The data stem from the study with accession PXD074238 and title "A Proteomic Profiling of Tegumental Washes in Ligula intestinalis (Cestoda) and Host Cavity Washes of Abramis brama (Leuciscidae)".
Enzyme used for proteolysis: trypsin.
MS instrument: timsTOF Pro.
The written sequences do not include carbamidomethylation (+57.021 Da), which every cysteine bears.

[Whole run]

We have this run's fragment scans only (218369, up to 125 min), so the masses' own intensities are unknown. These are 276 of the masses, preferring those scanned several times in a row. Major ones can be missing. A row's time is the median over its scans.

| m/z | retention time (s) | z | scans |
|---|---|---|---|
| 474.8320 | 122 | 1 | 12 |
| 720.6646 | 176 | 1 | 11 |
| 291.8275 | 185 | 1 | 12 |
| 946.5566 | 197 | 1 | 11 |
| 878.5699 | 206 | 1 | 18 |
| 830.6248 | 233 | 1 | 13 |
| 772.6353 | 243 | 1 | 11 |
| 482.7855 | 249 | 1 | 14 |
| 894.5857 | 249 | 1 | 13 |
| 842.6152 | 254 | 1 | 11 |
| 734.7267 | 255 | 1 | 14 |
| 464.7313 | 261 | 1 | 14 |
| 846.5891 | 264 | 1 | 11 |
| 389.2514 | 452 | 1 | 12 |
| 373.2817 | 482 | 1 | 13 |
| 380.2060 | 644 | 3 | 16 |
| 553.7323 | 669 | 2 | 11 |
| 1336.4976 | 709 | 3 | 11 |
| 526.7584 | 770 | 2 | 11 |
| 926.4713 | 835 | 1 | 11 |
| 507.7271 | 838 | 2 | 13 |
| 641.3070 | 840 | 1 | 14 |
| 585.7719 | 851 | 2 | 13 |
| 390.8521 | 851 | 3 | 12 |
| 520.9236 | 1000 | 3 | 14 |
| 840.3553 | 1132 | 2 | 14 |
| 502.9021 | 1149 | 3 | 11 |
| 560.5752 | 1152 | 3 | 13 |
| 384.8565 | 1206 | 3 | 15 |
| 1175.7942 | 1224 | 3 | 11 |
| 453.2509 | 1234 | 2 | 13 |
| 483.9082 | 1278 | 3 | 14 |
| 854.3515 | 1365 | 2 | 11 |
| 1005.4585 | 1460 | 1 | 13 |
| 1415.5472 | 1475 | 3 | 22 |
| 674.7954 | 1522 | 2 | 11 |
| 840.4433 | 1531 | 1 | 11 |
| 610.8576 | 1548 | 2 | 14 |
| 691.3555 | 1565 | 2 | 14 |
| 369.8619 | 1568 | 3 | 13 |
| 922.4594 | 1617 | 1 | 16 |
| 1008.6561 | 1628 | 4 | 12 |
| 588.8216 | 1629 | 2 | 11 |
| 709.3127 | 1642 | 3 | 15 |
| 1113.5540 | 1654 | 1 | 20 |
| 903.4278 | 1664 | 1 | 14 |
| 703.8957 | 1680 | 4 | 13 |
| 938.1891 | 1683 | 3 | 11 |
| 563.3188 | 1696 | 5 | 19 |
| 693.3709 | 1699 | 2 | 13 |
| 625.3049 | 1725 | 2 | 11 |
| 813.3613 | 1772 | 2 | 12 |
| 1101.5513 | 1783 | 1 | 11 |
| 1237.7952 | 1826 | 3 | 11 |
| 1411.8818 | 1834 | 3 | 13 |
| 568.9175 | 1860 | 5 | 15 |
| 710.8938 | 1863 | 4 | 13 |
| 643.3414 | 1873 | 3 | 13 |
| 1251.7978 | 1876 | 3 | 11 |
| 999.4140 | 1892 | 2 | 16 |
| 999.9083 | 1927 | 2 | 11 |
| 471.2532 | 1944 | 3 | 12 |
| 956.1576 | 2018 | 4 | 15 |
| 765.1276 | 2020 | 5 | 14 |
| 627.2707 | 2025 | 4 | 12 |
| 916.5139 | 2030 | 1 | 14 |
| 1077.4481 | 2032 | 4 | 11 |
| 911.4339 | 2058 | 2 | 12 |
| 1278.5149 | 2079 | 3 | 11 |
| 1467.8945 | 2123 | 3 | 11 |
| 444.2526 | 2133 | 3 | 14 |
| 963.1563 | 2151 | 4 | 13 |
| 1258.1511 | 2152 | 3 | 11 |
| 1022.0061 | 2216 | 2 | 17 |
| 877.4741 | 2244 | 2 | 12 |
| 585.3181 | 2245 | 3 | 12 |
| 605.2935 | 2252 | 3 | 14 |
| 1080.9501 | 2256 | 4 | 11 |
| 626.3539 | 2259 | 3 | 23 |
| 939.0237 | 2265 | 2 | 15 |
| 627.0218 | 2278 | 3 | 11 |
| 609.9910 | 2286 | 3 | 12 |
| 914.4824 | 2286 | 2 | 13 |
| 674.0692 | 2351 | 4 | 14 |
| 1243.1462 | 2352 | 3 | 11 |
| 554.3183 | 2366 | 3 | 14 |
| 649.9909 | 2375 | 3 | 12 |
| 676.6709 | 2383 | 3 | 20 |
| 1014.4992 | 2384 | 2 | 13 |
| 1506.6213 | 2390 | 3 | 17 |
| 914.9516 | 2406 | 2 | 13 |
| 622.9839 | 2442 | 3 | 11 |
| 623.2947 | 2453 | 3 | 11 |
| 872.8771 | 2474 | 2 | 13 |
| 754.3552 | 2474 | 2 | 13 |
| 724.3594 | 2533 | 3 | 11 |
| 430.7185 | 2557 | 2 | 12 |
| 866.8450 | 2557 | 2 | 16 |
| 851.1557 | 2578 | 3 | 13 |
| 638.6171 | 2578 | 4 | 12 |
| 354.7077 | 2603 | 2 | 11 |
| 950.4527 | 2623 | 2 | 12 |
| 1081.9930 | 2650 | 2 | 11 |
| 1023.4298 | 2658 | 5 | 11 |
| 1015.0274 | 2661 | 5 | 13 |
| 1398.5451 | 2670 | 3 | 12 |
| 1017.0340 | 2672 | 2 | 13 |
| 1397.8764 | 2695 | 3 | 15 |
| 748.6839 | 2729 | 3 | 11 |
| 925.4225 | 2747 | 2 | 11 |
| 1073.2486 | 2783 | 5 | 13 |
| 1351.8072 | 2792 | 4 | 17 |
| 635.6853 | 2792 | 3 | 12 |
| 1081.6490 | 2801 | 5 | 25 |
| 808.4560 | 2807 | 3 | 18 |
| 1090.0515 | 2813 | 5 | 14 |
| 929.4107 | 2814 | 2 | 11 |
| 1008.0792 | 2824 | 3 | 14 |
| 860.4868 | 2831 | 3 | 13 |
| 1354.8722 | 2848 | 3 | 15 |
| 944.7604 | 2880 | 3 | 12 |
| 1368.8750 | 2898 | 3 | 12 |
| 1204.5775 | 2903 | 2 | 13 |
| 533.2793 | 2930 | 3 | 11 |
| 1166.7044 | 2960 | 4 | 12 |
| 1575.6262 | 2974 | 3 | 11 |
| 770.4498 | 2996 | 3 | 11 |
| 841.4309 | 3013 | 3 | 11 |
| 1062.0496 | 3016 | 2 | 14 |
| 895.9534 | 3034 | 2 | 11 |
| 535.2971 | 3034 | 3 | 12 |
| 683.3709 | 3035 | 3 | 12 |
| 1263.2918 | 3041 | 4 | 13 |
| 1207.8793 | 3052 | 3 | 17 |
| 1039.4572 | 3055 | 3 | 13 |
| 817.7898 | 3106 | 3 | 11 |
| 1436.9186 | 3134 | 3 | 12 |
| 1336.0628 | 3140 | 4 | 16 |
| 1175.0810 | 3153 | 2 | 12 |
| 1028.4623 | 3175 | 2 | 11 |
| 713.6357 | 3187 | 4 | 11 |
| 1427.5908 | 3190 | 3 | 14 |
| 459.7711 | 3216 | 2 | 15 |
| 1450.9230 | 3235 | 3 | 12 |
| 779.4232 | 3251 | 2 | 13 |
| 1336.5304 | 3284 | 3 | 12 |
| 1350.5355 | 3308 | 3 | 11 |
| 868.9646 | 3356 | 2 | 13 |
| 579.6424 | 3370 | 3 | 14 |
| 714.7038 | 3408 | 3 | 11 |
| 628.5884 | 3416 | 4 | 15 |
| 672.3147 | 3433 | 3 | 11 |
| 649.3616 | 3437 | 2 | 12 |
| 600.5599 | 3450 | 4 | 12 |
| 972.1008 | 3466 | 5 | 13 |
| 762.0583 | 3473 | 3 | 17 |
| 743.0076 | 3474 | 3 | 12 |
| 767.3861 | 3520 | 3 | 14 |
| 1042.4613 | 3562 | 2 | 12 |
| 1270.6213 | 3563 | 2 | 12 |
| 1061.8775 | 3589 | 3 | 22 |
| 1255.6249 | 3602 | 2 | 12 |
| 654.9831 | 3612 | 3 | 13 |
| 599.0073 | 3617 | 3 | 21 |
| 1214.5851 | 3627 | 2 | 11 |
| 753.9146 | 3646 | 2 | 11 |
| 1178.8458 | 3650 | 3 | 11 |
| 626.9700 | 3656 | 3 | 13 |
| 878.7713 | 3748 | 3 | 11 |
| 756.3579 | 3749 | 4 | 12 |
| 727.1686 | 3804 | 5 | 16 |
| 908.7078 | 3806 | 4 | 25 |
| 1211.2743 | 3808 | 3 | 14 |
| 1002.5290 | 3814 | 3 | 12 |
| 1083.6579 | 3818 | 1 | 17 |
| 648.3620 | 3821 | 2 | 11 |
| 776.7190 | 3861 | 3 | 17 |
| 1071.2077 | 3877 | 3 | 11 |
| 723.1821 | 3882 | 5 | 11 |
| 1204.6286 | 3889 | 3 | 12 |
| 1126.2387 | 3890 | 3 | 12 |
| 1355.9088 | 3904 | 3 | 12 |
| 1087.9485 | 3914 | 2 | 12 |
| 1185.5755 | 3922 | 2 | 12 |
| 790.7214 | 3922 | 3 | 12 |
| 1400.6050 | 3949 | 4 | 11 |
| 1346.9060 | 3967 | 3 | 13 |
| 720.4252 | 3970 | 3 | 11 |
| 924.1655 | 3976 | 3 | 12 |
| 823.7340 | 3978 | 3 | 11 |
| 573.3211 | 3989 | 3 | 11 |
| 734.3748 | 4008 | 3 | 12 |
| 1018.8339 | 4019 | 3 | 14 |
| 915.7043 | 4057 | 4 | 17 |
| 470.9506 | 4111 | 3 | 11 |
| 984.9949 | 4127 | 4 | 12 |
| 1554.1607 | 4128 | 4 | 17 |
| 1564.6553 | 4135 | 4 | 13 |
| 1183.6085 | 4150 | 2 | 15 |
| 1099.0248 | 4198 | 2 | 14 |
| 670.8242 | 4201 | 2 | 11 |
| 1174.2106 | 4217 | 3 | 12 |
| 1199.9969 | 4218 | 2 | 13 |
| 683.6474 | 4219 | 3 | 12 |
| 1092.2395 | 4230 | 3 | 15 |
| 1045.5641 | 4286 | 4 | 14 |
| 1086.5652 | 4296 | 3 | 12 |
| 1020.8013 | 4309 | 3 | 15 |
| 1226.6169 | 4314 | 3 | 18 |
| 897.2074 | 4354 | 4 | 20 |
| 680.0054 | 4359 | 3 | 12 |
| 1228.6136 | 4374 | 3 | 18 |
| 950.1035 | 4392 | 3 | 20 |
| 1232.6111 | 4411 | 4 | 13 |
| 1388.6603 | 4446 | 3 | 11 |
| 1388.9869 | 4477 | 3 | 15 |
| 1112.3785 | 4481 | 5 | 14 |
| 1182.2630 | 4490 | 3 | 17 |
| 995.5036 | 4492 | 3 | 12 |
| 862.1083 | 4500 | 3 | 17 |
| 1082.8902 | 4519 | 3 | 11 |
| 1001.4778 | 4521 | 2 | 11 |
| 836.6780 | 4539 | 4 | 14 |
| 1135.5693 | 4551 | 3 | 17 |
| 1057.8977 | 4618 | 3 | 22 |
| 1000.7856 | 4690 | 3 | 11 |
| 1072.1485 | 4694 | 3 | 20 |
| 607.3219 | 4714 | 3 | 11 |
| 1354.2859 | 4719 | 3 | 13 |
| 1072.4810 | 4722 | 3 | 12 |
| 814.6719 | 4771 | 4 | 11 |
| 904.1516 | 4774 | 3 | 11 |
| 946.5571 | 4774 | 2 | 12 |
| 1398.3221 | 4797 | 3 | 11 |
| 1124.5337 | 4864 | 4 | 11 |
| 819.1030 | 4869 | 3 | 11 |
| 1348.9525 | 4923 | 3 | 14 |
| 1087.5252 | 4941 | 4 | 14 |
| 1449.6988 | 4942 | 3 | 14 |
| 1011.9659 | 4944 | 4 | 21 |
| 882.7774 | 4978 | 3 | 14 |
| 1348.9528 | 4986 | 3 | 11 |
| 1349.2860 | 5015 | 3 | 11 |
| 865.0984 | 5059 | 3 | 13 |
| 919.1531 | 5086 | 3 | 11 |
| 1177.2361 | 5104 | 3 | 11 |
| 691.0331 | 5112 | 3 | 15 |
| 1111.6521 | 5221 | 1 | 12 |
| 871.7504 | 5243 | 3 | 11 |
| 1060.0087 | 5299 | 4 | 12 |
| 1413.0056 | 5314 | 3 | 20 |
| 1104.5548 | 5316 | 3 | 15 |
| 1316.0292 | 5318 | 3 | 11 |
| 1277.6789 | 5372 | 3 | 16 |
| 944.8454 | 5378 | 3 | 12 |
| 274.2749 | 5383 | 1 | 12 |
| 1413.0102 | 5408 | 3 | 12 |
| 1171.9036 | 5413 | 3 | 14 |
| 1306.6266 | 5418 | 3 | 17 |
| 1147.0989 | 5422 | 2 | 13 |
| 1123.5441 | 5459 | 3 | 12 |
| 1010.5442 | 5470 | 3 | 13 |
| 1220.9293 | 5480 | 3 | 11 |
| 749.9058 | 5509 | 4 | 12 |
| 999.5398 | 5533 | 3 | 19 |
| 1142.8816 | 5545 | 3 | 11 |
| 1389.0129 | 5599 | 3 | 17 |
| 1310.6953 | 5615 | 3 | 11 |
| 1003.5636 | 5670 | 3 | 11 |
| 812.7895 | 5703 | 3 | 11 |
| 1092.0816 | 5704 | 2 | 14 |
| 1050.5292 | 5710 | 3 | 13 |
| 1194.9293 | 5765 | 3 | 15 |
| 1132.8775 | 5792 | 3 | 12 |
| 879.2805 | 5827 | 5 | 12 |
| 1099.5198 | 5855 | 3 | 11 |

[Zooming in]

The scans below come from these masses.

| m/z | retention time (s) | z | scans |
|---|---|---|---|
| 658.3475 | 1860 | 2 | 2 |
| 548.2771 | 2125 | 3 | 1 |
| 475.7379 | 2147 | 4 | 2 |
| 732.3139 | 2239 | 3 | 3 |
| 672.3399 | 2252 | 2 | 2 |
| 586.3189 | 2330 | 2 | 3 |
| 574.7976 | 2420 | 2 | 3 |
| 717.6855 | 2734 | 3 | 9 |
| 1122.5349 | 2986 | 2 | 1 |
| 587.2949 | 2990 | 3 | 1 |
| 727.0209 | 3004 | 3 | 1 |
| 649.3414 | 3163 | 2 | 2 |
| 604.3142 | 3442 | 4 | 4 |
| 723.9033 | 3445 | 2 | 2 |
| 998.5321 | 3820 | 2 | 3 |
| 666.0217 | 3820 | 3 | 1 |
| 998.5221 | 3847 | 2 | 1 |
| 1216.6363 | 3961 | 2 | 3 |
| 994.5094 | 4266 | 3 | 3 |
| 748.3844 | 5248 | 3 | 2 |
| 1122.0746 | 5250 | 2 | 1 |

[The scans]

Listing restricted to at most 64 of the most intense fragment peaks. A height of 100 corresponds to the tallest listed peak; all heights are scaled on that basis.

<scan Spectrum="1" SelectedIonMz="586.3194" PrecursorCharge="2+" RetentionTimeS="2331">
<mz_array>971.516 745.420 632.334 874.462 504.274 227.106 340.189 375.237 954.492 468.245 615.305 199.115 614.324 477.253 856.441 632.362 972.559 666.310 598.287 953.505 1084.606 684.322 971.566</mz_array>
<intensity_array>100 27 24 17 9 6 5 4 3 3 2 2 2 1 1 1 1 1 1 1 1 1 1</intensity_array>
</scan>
Best candidate: SLPEIQESIR, probability 99%
Annotated peaks:
int(LPE): 340.189
y3: 375.237
int(PEIQ): 468.245
y8-H2O(2+): 477.253
y4: 504.274
y5-H2O: 614.324
y5-NH3: 615.305
y5: 632.334
int(PEIQES): 684.322
y6: 745.420
y7-H2O: 856.441
y7: 874.462
y8-H2O: 953.505
y8-NH3: 954.492
y8: 971.516
y9: 1084.606

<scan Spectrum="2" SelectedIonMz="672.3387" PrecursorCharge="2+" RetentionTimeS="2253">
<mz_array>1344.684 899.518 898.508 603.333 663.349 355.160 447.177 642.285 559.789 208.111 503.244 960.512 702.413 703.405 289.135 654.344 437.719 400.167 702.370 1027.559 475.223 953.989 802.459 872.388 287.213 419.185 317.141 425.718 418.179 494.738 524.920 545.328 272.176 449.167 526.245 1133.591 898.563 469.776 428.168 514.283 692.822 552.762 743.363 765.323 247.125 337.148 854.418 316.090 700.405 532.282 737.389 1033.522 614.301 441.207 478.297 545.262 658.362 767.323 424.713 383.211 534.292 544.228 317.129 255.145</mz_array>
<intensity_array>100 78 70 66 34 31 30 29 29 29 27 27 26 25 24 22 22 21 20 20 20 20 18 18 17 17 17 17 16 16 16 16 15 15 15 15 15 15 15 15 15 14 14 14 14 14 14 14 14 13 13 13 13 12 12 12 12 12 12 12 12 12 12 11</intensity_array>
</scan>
Best candidate: K[Formyl]CEPVVMTVPR, probability 75%; [Formyl]-KCEPVVMTVPR, probability 15%
Localization is not certain.
Annotated peaks, taking the likeliest candidate:
y2-NH3: 255.145
y2: 272.176
a2: 289.135
b2: 317.129
a3: 418.179
b3-H2O: 428.168
y9(2+): 514.283
y5: 603.333
b5: 642.285
parent-H2O(2+): 663.349
b7: 872.388
y8: 898.508
y8+i: 899.518
y9: 1027.559

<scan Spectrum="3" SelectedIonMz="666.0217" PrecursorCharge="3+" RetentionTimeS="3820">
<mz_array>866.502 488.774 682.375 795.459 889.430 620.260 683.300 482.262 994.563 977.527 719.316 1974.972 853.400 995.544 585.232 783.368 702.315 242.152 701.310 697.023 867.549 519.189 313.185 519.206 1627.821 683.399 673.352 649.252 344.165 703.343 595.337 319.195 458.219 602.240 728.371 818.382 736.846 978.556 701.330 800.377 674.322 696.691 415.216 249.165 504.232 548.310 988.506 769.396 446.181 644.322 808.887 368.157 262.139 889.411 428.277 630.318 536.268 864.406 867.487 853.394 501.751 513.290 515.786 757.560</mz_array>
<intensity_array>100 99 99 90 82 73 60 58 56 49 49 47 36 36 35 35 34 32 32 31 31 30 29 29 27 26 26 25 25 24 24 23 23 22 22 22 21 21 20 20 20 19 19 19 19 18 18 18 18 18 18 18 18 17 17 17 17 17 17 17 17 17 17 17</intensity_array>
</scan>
Best candidate: SSTQDTVVALQALSLYATK, probability 99%
Annotated peaks:
int(LQ): 242.152
int(ALQ): 313.185
y3: 319.195
int(DTVV): 415.216
y4: 482.262
y9-H2O(2+): 488.774
b5: 519.206
y5: 595.337
b6-H2O: 602.240
b6: 620.260
y6: 682.375
b7-H2O: 701.310
b7: 719.316
y7: 795.459
b8-H2O: 800.377
b8: 818.382
y8: 866.502
b9: 889.430
y9-NH3: 977.527
y9: 994.563

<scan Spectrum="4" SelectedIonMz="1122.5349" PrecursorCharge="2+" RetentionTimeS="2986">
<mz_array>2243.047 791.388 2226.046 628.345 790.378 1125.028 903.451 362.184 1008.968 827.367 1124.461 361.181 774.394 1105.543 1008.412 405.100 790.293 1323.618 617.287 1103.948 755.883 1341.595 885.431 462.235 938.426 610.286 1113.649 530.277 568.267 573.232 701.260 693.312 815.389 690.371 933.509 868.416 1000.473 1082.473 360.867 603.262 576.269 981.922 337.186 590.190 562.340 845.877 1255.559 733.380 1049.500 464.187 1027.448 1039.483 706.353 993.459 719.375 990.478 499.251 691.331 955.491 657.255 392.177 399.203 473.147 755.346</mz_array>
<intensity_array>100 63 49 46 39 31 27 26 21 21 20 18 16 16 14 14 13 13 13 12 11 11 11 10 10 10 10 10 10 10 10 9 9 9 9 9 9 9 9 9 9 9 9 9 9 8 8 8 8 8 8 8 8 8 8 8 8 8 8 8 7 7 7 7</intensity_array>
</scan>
Best candidate: not identified

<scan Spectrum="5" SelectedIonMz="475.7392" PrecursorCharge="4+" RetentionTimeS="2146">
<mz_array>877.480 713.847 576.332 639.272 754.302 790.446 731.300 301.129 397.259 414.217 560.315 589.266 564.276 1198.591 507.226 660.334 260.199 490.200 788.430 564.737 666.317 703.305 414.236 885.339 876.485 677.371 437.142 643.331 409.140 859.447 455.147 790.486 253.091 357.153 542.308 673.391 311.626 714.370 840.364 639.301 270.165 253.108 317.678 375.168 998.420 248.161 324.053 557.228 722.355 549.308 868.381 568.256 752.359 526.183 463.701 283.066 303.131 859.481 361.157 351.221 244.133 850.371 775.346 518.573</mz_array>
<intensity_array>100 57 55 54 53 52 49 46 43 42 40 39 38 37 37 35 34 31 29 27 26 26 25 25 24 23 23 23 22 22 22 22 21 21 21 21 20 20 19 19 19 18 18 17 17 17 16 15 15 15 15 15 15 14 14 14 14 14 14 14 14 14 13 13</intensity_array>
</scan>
Best candidate: no reliable match

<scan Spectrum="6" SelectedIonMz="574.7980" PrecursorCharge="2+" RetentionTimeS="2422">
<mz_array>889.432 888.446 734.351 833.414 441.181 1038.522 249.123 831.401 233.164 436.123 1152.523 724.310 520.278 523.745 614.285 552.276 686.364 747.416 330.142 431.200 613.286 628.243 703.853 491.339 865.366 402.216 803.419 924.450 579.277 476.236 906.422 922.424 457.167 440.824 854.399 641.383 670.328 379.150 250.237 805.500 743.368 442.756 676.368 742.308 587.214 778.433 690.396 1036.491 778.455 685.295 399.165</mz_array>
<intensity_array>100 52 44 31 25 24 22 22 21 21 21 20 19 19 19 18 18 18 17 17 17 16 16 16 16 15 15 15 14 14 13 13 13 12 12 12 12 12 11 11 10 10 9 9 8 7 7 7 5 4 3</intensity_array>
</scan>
Best candidate: no confident match

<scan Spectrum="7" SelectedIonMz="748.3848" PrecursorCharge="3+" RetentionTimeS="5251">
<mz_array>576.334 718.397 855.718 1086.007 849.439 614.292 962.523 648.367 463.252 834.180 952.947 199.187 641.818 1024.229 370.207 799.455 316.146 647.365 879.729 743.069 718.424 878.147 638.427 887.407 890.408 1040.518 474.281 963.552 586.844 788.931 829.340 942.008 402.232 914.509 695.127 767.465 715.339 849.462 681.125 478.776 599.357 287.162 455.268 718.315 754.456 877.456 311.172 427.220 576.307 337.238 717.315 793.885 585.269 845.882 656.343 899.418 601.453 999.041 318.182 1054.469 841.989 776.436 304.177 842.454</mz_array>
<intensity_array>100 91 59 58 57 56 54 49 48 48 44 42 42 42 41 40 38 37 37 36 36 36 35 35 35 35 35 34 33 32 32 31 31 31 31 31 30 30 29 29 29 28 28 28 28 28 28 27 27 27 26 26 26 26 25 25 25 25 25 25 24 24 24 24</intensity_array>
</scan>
Best candidate: VSQMVSYFEPLIMAAIGTASK, probability 90%
Annotated peaks:
y5: 463.252
y6: 576.334
y12(2+): 586.844
b6-H2O: 614.292
y7: 647.365
y8: 718.397
y9: 849.439
y10: 962.523
b9-NH3: 1054.469

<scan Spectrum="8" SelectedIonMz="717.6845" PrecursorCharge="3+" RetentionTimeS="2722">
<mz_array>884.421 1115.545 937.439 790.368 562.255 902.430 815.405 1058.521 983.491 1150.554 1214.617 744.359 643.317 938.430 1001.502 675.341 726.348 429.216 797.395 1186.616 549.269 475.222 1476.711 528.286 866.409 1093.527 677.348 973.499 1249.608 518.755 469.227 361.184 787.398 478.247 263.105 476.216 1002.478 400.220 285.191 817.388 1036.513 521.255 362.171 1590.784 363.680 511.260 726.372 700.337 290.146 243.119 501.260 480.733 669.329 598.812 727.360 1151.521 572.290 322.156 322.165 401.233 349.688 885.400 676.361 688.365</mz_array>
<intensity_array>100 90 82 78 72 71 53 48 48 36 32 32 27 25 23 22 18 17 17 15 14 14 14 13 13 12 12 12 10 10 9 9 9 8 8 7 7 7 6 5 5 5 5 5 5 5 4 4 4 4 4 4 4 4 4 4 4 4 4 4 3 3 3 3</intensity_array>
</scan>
Best candidate: RGTGGVDTASVGGVFDISNADR, probability 99%
Annotated peaks:
y2: 290.146
b7(2+): 322.165
y3: 361.184
int(VFD): 362.171
b8-H2O(2+): 363.680
b5: 429.216
y8(2+): 469.227
y4: 475.222
b11(2+): 501.260
b6-NH3: 511.260
y9(2+): 518.755
b12-NH3(2+): 521.255
b6: 528.286
b13-H2O(2+): 549.269
y5: 562.255
b14-H2O(2+): 598.812
b7: 643.317
y6: 675.341
b8-H2O: 726.348
b8: 744.359
y7: 790.368
b9-H2O: 797.395
b9: 815.405
b10-H2O: 884.421
b10-NH3: 885.400
b10: 902.430
y8: 937.439
b11-H2O: 983.491
b11: 1001.502
y9: 1036.513
b12: 1058.521
y10: 1093.527
b13: 1115.545
y11: 1150.554
a14: 1186.616
b14: 1214.617
y12: 1249.608
b16: 1476.711

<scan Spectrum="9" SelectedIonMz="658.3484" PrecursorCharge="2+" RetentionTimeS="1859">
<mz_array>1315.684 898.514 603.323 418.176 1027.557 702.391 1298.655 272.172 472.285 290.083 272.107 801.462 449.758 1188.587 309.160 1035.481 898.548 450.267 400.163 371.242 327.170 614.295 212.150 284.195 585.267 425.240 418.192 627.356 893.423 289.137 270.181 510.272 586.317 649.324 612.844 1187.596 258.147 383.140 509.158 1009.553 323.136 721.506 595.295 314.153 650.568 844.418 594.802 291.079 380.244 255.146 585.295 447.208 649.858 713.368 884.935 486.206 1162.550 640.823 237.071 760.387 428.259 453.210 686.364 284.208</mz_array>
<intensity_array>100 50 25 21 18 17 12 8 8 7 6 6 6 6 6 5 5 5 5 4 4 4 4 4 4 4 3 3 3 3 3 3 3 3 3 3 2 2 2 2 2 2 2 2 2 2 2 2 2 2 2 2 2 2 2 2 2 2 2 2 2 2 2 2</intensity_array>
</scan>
Best candidate: KCEPVVMTVPR, probability 99%
Annotated peaks:
y2-NH3: 255.146
b2-NH3: 272.107
y2: 272.172
b2: 289.137
y3: 371.242
b3-H2O: 400.163
b3: 418.176
int(EPVV): 425.240
y8(2+): 449.758
y4: 472.285
y10-H2O(2+): 585.295
y5: 603.323
b5: 614.295
int(PVVMTV): 627.356
y6: 702.391
b6: 713.368
y7: 801.462
b7: 844.418
y8: 898.514
y9-H2O: 1009.553
y9: 1027.557
y10: 1187.596
parent: 1315.684

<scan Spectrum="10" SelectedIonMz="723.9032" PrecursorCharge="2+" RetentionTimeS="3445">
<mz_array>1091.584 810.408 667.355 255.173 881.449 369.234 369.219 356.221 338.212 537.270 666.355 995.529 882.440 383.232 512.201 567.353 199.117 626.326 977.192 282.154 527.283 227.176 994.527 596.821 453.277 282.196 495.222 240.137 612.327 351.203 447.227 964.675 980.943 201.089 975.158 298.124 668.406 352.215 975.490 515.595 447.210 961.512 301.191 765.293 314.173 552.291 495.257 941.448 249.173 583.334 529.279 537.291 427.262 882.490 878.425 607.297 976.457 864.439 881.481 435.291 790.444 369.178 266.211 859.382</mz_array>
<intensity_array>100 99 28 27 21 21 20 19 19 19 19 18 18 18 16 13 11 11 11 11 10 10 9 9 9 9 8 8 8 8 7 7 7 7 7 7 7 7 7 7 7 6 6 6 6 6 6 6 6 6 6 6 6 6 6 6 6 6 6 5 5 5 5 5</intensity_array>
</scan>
Best candidate: [Formyl]-LITPLASGPAEPPR, probability 80%
Annotated peaks:
a2: 227.176
b2: 255.173
b3-H2O: 338.212
b3: 356.221
y3: 369.219
b4: 453.277
y11-H2O(2+): 537.291
y12(2+): 596.821
y6: 666.355
y8: 810.408
y9: 881.449
y10: 994.527
y11: 1091.584

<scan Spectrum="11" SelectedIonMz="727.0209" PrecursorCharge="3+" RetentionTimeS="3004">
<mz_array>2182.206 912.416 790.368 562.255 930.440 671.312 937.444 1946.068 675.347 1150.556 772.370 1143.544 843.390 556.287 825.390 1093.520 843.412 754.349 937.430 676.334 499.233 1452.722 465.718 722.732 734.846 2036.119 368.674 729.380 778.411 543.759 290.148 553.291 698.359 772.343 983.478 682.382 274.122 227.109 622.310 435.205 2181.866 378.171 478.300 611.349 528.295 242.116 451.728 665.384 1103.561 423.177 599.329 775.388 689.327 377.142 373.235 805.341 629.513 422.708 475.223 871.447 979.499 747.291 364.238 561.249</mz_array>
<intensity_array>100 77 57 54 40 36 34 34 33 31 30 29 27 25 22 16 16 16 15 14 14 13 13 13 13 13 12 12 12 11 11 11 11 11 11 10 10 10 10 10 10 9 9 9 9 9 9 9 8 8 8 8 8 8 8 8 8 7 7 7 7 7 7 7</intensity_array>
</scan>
Against scan 8, the neutral mass is about 28.01 Da heavier. The peaks in common include scan 8's y2, y4, y5, y6, y7, y8, y10 and y11. Shifted by that mass: scan 8's b6 to 556.287, b7 to 671.312, b8 to 772.370, b10 to 930.440, b13 to 1143.544.
Best candidate: [Formyl]-RGTGGVDTASVGGVFDISNADR, probability 85%
Annotated peaks:
y2: 290.148
b8-NH3(2+): 378.171
b10(2+): 465.718
y4: 475.223
b12(2+): 543.759
b6: 556.287
y5: 562.255
b7: 671.312
y6: 675.347
b8-H2O: 754.349
b8: 772.370
y7: 790.368
b9-H2O: 825.390
b9: 843.390
b10-H2O: 912.416
b10: 930.440
y8: 937.444
y10: 1093.520
b13: 1143.544
y11: 1150.556

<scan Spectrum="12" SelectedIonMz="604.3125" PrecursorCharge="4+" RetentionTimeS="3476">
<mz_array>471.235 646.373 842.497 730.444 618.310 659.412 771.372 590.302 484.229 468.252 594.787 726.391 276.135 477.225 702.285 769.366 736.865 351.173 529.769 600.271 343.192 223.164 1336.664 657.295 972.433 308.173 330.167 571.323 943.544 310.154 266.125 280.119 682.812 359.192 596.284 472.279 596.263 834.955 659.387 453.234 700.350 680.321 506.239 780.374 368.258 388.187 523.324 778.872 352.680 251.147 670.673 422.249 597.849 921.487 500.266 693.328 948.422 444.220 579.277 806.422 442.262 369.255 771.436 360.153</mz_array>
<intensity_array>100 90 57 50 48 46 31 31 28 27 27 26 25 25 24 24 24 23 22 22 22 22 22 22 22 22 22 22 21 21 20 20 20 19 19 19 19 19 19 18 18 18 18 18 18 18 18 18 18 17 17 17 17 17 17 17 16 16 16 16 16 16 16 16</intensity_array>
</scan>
Best candidate: unknown

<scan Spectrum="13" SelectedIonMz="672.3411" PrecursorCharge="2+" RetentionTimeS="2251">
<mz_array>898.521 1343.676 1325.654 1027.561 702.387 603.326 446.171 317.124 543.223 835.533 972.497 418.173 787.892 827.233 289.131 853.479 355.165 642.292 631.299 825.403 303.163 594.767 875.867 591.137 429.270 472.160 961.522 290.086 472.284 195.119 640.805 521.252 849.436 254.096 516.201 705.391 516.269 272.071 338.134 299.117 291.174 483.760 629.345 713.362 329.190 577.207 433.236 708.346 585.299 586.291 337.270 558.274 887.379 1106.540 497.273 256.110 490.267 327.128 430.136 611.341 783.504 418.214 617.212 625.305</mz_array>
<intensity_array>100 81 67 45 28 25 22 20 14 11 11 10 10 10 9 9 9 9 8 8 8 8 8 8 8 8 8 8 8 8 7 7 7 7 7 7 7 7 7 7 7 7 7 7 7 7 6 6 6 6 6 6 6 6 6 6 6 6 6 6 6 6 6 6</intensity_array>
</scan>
Compared with scan 9, this peptide measures about 27.99 Da heavier. Shared peaks include that scan's y4, y5, y6, y8 and y9. Shifted by that mass: that scan's b2 to 317.124, b3 to 446.171, b5 to 642.292.
Best candidate: K[Formyl]CEPVVMTVPR, probability 80%; [Formyl]-KCEPVVMTVPR, probability 10%
Localization is not certain.
Annotated peaks, taking the likeliest candidate:
a2: 289.131
b2-H2O: 299.117
b2: 317.124
a3: 418.173
b3: 446.171
y4: 472.284
b4: 543.223
b10(2+): 585.299
y5-NH3: 586.291
y5: 603.326
b5: 642.292
y6: 702.387
y8: 898.521
y9: 1027.561
parent: 1343.676

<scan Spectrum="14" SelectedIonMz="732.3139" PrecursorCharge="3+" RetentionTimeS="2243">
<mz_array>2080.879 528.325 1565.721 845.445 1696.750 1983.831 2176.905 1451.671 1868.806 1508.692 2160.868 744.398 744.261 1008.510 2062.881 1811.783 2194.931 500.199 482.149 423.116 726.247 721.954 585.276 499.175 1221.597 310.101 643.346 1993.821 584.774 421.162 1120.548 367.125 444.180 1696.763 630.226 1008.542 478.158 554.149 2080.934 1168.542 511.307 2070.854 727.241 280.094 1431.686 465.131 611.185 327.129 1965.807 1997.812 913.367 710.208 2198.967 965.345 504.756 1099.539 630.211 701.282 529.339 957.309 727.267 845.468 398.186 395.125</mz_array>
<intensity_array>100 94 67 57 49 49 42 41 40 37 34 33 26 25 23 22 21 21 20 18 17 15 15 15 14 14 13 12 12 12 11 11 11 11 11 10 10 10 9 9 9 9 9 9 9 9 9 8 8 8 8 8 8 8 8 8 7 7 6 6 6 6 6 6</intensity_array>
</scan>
Best candidate: NPDGDMEGPWCYIKAASGNI, probability 75%
Annotated peaks:
b3-NH3: 310.101
b3: 327.129
b4-NH3: 367.125
b5-NH3: 482.149
b5: 499.175
b6: 630.211
y7-NH3: 643.346
y14: 1565.721
y15: 1696.763
y16: 1811.783
y17: 1868.806
y18-H2O: 1965.807
y18: 1983.831
y19-H2O: 2062.881
y19: 2080.879
parent: 2194.931

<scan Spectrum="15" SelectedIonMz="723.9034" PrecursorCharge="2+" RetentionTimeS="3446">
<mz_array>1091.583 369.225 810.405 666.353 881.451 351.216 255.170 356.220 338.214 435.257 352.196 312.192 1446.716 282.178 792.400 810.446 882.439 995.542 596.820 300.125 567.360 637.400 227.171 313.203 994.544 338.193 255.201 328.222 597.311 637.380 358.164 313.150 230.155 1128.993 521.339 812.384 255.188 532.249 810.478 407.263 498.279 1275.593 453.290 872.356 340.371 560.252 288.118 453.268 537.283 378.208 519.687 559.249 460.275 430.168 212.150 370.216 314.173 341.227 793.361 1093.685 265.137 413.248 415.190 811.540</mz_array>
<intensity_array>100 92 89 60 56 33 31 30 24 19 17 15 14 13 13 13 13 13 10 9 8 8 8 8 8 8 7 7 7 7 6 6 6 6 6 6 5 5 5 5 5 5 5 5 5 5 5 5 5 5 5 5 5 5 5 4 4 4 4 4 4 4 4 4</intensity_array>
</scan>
Best candidate: [Formyl]-LITPLASGPAEPPR, probability 90%
Annotated peaks:
a2: 227.171
b2: 255.170
int(ITP): 312.192
int(ASGP): 313.150
a3: 328.222
b3-H2O: 338.214
y3-H2O: 351.216
y3-NH3: 352.196
b3: 356.220
y3: 369.225
b4-H2O: 435.257
b4: 453.268
y11-H2O(2+): 537.283
y12(2+): 596.820
b6: 637.400
y6: 666.353
y8-H2O: 792.400
y8: 810.405
y9: 881.451
y10: 994.544
y11: 1091.583

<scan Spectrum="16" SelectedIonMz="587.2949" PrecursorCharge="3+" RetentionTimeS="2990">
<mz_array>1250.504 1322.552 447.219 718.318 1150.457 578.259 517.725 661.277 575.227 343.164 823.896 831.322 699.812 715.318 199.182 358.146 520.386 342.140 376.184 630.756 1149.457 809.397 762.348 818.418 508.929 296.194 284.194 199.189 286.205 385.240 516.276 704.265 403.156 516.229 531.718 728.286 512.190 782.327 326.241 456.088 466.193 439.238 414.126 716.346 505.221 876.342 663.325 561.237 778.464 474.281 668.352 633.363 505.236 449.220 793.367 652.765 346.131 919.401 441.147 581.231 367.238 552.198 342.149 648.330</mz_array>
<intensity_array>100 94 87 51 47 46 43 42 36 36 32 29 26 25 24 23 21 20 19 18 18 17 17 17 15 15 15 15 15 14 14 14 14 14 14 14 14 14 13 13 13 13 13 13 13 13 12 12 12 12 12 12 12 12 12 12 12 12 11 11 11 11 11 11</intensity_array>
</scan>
Best candidate: LLVLATDDGFHMAGDGK, probability 99%
Annotated peaks:
a2: 199.182
int(VLA): 284.194
b3: 326.241
y4: 376.184
y5: 447.219
y10(2+): 517.725
y6-NH3: 561.237
y11(2+): 575.227
y6: 578.259
b12-H2O(2+): 648.330
y13-NH3(2+): 652.765
y13(2+): 661.277
y7: 715.318
y16(2+): 823.896
y9: 919.401
y11: 1149.457
y12: 1250.504

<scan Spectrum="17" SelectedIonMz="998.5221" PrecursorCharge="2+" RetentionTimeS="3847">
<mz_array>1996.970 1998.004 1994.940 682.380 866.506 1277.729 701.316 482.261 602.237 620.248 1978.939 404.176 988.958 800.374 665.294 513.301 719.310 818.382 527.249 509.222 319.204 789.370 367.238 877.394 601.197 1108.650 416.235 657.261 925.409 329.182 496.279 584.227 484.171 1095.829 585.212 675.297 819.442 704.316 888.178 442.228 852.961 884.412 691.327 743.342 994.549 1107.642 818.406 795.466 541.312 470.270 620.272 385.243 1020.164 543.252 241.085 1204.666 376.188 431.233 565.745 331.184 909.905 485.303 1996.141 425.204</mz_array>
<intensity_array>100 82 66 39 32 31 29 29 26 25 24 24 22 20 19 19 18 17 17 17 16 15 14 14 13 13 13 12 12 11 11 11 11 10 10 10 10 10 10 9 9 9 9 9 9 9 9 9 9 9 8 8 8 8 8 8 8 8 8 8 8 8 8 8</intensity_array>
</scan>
The same neutral mass as scan 3, at another charge and at about the same time. The peaks in common include scan 3's b6, b7, b8, y4, y6, y7, y8 and y9.
Best candidate: SSTQDTVVALQALSLYATK, probability 99%
Annotated peaks:
int(ALSL): 385.243
b4: 404.176
y4: 482.261
b6-H2O: 602.237
b6: 620.248
y6: 682.380
a7: 691.327
b7-H2O: 701.316
b7: 719.310
y7: 795.466
b8-H2O: 800.374
b8: 818.382
y8: 866.506
y9: 994.549
y10: 1107.642
y12: 1277.729

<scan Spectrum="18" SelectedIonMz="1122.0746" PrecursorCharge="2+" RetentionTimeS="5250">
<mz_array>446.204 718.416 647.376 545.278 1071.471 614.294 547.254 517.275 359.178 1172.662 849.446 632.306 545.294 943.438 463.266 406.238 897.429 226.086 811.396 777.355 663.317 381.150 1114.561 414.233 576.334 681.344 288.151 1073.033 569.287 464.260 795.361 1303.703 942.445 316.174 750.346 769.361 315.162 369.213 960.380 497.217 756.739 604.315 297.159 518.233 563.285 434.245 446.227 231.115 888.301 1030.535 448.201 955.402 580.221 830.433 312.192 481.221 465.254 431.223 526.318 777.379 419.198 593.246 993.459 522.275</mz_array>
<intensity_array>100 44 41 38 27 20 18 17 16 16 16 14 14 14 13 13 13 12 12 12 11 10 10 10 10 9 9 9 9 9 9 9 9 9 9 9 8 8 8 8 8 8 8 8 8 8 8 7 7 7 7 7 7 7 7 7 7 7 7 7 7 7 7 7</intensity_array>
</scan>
The same neutral mass as scan 7, at another charge and at about the same time. The peaks in common include that scan's y6, y7 and y9.
Best candidate: VSQMVSYFEPLIMAAIGTASK, probability 99%
Annotated peaks:
int(MV): 231.115
y3-NH3: 288.151
b3-H2O: 297.159
b3: 315.162
b4: 446.204
y5-NH3: 446.227
a5: 517.275
b5: 545.278
y6: 576.334
b6-H2O: 614.294
b6: 632.306
y7: 647.376
y8: 718.416
b7-H2O: 777.355
b7: 795.361
y9: 849.446
b8: 942.445
b9: 1071.471
y12: 1172.662

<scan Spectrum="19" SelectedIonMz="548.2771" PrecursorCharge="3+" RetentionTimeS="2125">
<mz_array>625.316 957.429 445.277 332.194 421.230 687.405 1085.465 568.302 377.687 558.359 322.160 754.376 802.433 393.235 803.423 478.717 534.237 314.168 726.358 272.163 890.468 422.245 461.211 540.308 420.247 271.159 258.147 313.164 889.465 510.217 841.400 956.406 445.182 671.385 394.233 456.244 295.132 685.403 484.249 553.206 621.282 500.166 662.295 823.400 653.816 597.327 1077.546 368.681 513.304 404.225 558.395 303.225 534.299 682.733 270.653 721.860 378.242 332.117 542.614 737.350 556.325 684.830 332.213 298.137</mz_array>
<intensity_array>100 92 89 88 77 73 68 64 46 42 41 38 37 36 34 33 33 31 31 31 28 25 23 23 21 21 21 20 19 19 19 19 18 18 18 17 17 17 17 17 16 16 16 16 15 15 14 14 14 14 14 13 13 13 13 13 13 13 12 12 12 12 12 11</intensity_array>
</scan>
Best candidate: [Formyl]-RHVFGESDELIGQK, probability 85%
Annotated peaks:
y2-NH3: 258.147
b5(2+): 313.164
b2: 322.160
y3: 332.194
b6-H2O(2+): 368.681
b6(2+): 377.687
a3: 393.235
b3: 421.230
y4: 445.277
b8(2+): 478.717
b9-H2O(2+): 534.237
a4: 540.308
y5: 558.359
b4: 568.302
a5: 597.327
b5: 625.316
b12(2+): 684.830
y6: 687.405
b6-NH3: 737.350
b6: 754.376
y7: 802.433
b7-H2O: 823.400
b7: 841.400
y8: 889.465
b8: 956.406
b9: 1085.465

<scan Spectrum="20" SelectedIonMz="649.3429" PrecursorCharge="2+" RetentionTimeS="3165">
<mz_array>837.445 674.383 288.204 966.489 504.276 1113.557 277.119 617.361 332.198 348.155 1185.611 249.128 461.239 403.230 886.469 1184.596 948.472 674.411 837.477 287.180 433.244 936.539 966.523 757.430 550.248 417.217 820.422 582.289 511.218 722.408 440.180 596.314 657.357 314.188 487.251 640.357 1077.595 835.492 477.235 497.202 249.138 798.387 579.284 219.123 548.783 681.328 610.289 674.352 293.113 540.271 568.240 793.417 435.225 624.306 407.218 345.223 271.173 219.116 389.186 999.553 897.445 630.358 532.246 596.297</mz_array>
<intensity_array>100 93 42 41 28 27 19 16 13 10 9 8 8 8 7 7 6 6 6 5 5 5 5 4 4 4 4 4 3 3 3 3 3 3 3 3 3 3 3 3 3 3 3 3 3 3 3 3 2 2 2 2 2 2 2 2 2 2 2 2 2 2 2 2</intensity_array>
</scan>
Best candidate: IAFEYGITDLR, probability 99%
Annotated peaks:
y2-NH3: 271.173
int(FE): 277.119
y2: 288.204
int(EY): 293.113
b3-H2O: 314.188
b3: 332.198
int(AFE): 348.155
y3: 403.230
a4: 433.244
int(YGIT): 435.225
int(FEY): 440.180
b4: 461.239
y4-NH3: 487.251
int(FEYG): 497.202
y4: 504.276
int(AFEY): 511.218
y5: 617.361
b5: 624.306
y6-NH3: 657.357
y6: 674.383
b6: 681.328
y7-NH3: 820.422
y7: 837.445
y8-H2O: 948.472
y8: 966.489
y9: 1113.557
y10: 1184.596

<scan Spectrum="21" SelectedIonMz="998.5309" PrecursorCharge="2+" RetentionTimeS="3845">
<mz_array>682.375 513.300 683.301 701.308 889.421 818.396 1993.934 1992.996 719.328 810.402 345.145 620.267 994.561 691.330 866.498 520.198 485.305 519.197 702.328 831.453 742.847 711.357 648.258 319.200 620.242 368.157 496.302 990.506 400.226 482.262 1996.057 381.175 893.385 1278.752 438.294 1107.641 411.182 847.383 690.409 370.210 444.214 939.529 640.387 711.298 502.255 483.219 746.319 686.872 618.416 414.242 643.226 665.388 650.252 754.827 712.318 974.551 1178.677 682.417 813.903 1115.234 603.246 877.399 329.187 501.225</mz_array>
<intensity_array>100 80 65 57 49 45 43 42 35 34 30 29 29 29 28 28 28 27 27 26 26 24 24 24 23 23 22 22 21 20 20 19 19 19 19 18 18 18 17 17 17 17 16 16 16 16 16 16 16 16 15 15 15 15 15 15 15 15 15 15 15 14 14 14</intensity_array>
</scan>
The same neutral mass as scan 3, at another charge and at about the same time. The peaks in common include scan 3's b7, b8, b9, y3, y4, y6, y8 and y9.
Best candidate: SSTQDTVVALQALSLYATK, probability 99%
Annotated peaks:
y3: 319.200
y4: 482.262
b5: 519.197
b6: 620.242
y6: 682.375
a7: 691.330
b7-H2O: 701.308
b7: 719.328
b8: 818.396
y8: 866.498
b9: 889.421
y9: 994.561
y10: 1107.641
y11: 1178.677
parent: 1996.057

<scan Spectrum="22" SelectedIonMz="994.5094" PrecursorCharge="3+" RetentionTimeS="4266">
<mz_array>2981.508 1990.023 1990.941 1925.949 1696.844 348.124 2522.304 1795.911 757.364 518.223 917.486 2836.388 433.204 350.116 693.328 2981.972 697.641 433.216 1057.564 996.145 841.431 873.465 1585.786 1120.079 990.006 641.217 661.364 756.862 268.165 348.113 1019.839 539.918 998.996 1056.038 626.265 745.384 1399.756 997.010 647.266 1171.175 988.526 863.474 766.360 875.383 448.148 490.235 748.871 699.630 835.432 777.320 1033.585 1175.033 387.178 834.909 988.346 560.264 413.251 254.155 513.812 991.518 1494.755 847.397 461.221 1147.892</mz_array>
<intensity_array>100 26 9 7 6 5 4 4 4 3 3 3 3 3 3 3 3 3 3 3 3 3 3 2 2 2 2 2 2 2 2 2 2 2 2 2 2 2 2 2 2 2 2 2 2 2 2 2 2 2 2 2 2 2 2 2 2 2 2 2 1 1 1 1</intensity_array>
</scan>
Best candidate: no confident match

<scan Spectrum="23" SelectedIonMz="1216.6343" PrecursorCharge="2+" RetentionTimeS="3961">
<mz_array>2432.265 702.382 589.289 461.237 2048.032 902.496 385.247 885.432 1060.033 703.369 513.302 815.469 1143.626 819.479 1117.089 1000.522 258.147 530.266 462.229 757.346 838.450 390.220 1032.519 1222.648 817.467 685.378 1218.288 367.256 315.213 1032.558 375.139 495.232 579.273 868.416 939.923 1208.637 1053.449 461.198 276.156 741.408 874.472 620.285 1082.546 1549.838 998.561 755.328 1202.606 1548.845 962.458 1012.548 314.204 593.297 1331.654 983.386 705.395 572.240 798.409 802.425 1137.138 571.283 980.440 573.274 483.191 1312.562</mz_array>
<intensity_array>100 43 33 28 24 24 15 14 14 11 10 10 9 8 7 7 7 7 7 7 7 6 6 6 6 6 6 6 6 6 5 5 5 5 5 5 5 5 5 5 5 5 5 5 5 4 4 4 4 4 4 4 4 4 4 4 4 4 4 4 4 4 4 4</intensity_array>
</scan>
Best candidate: SILAQEEQIYQLQSVLQANEK, probability 90%
Annotated peaks:
y2-H2O: 258.147
y2: 276.156
b3: 314.204
b4: 385.247
y4: 461.237
b5: 513.302
y5-H2O: 571.283
y5: 589.289
y6: 702.382
b9: 1012.548
y18(2+): 1060.033
y17: 2048.032
parent: 2432.265

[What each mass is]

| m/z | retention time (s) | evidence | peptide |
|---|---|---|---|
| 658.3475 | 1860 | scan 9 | KCEPVVMTVPR |
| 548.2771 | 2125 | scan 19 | [Formyl]-RHVFGESDELIGQK |
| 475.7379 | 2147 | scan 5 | unassigned |
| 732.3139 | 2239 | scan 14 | NPDGDMEGPWCYIKAASGNI (uncertain) |
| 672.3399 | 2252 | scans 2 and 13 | K[Formyl]CEPVVMTVPR (site uncertain) |
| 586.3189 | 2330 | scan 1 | SLPEIQESIR |
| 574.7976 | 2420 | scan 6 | unassigned |
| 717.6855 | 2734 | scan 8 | RGTGGVDTASVGGVFDISNADR |
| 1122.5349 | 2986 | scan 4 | unassigned |
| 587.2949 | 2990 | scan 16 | LLVLATDDGFHMAGDGK |
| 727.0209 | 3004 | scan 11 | [Formyl]-RGTGGVDTASVGGVFDISNADR |
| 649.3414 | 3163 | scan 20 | IAFEYGITDLR |
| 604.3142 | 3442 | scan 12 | unassigned |
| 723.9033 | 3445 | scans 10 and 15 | [Formyl]-LITPLASGPAEPPR |
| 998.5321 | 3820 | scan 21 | SSTQDTVVALQALSLYATK |
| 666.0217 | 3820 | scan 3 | SSTQDTVVALQALSLYATK |
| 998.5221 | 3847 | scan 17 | SSTQDTVVALQALSLYATK |
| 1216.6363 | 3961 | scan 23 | SILAQEEQIYQLQSVLQANEK |
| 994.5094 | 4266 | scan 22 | unassigned |
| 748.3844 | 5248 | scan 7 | VSQMVSYFEPLIMAAIGTASK |
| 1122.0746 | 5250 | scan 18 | VSQMVSYFEPLIMAAIGTASK |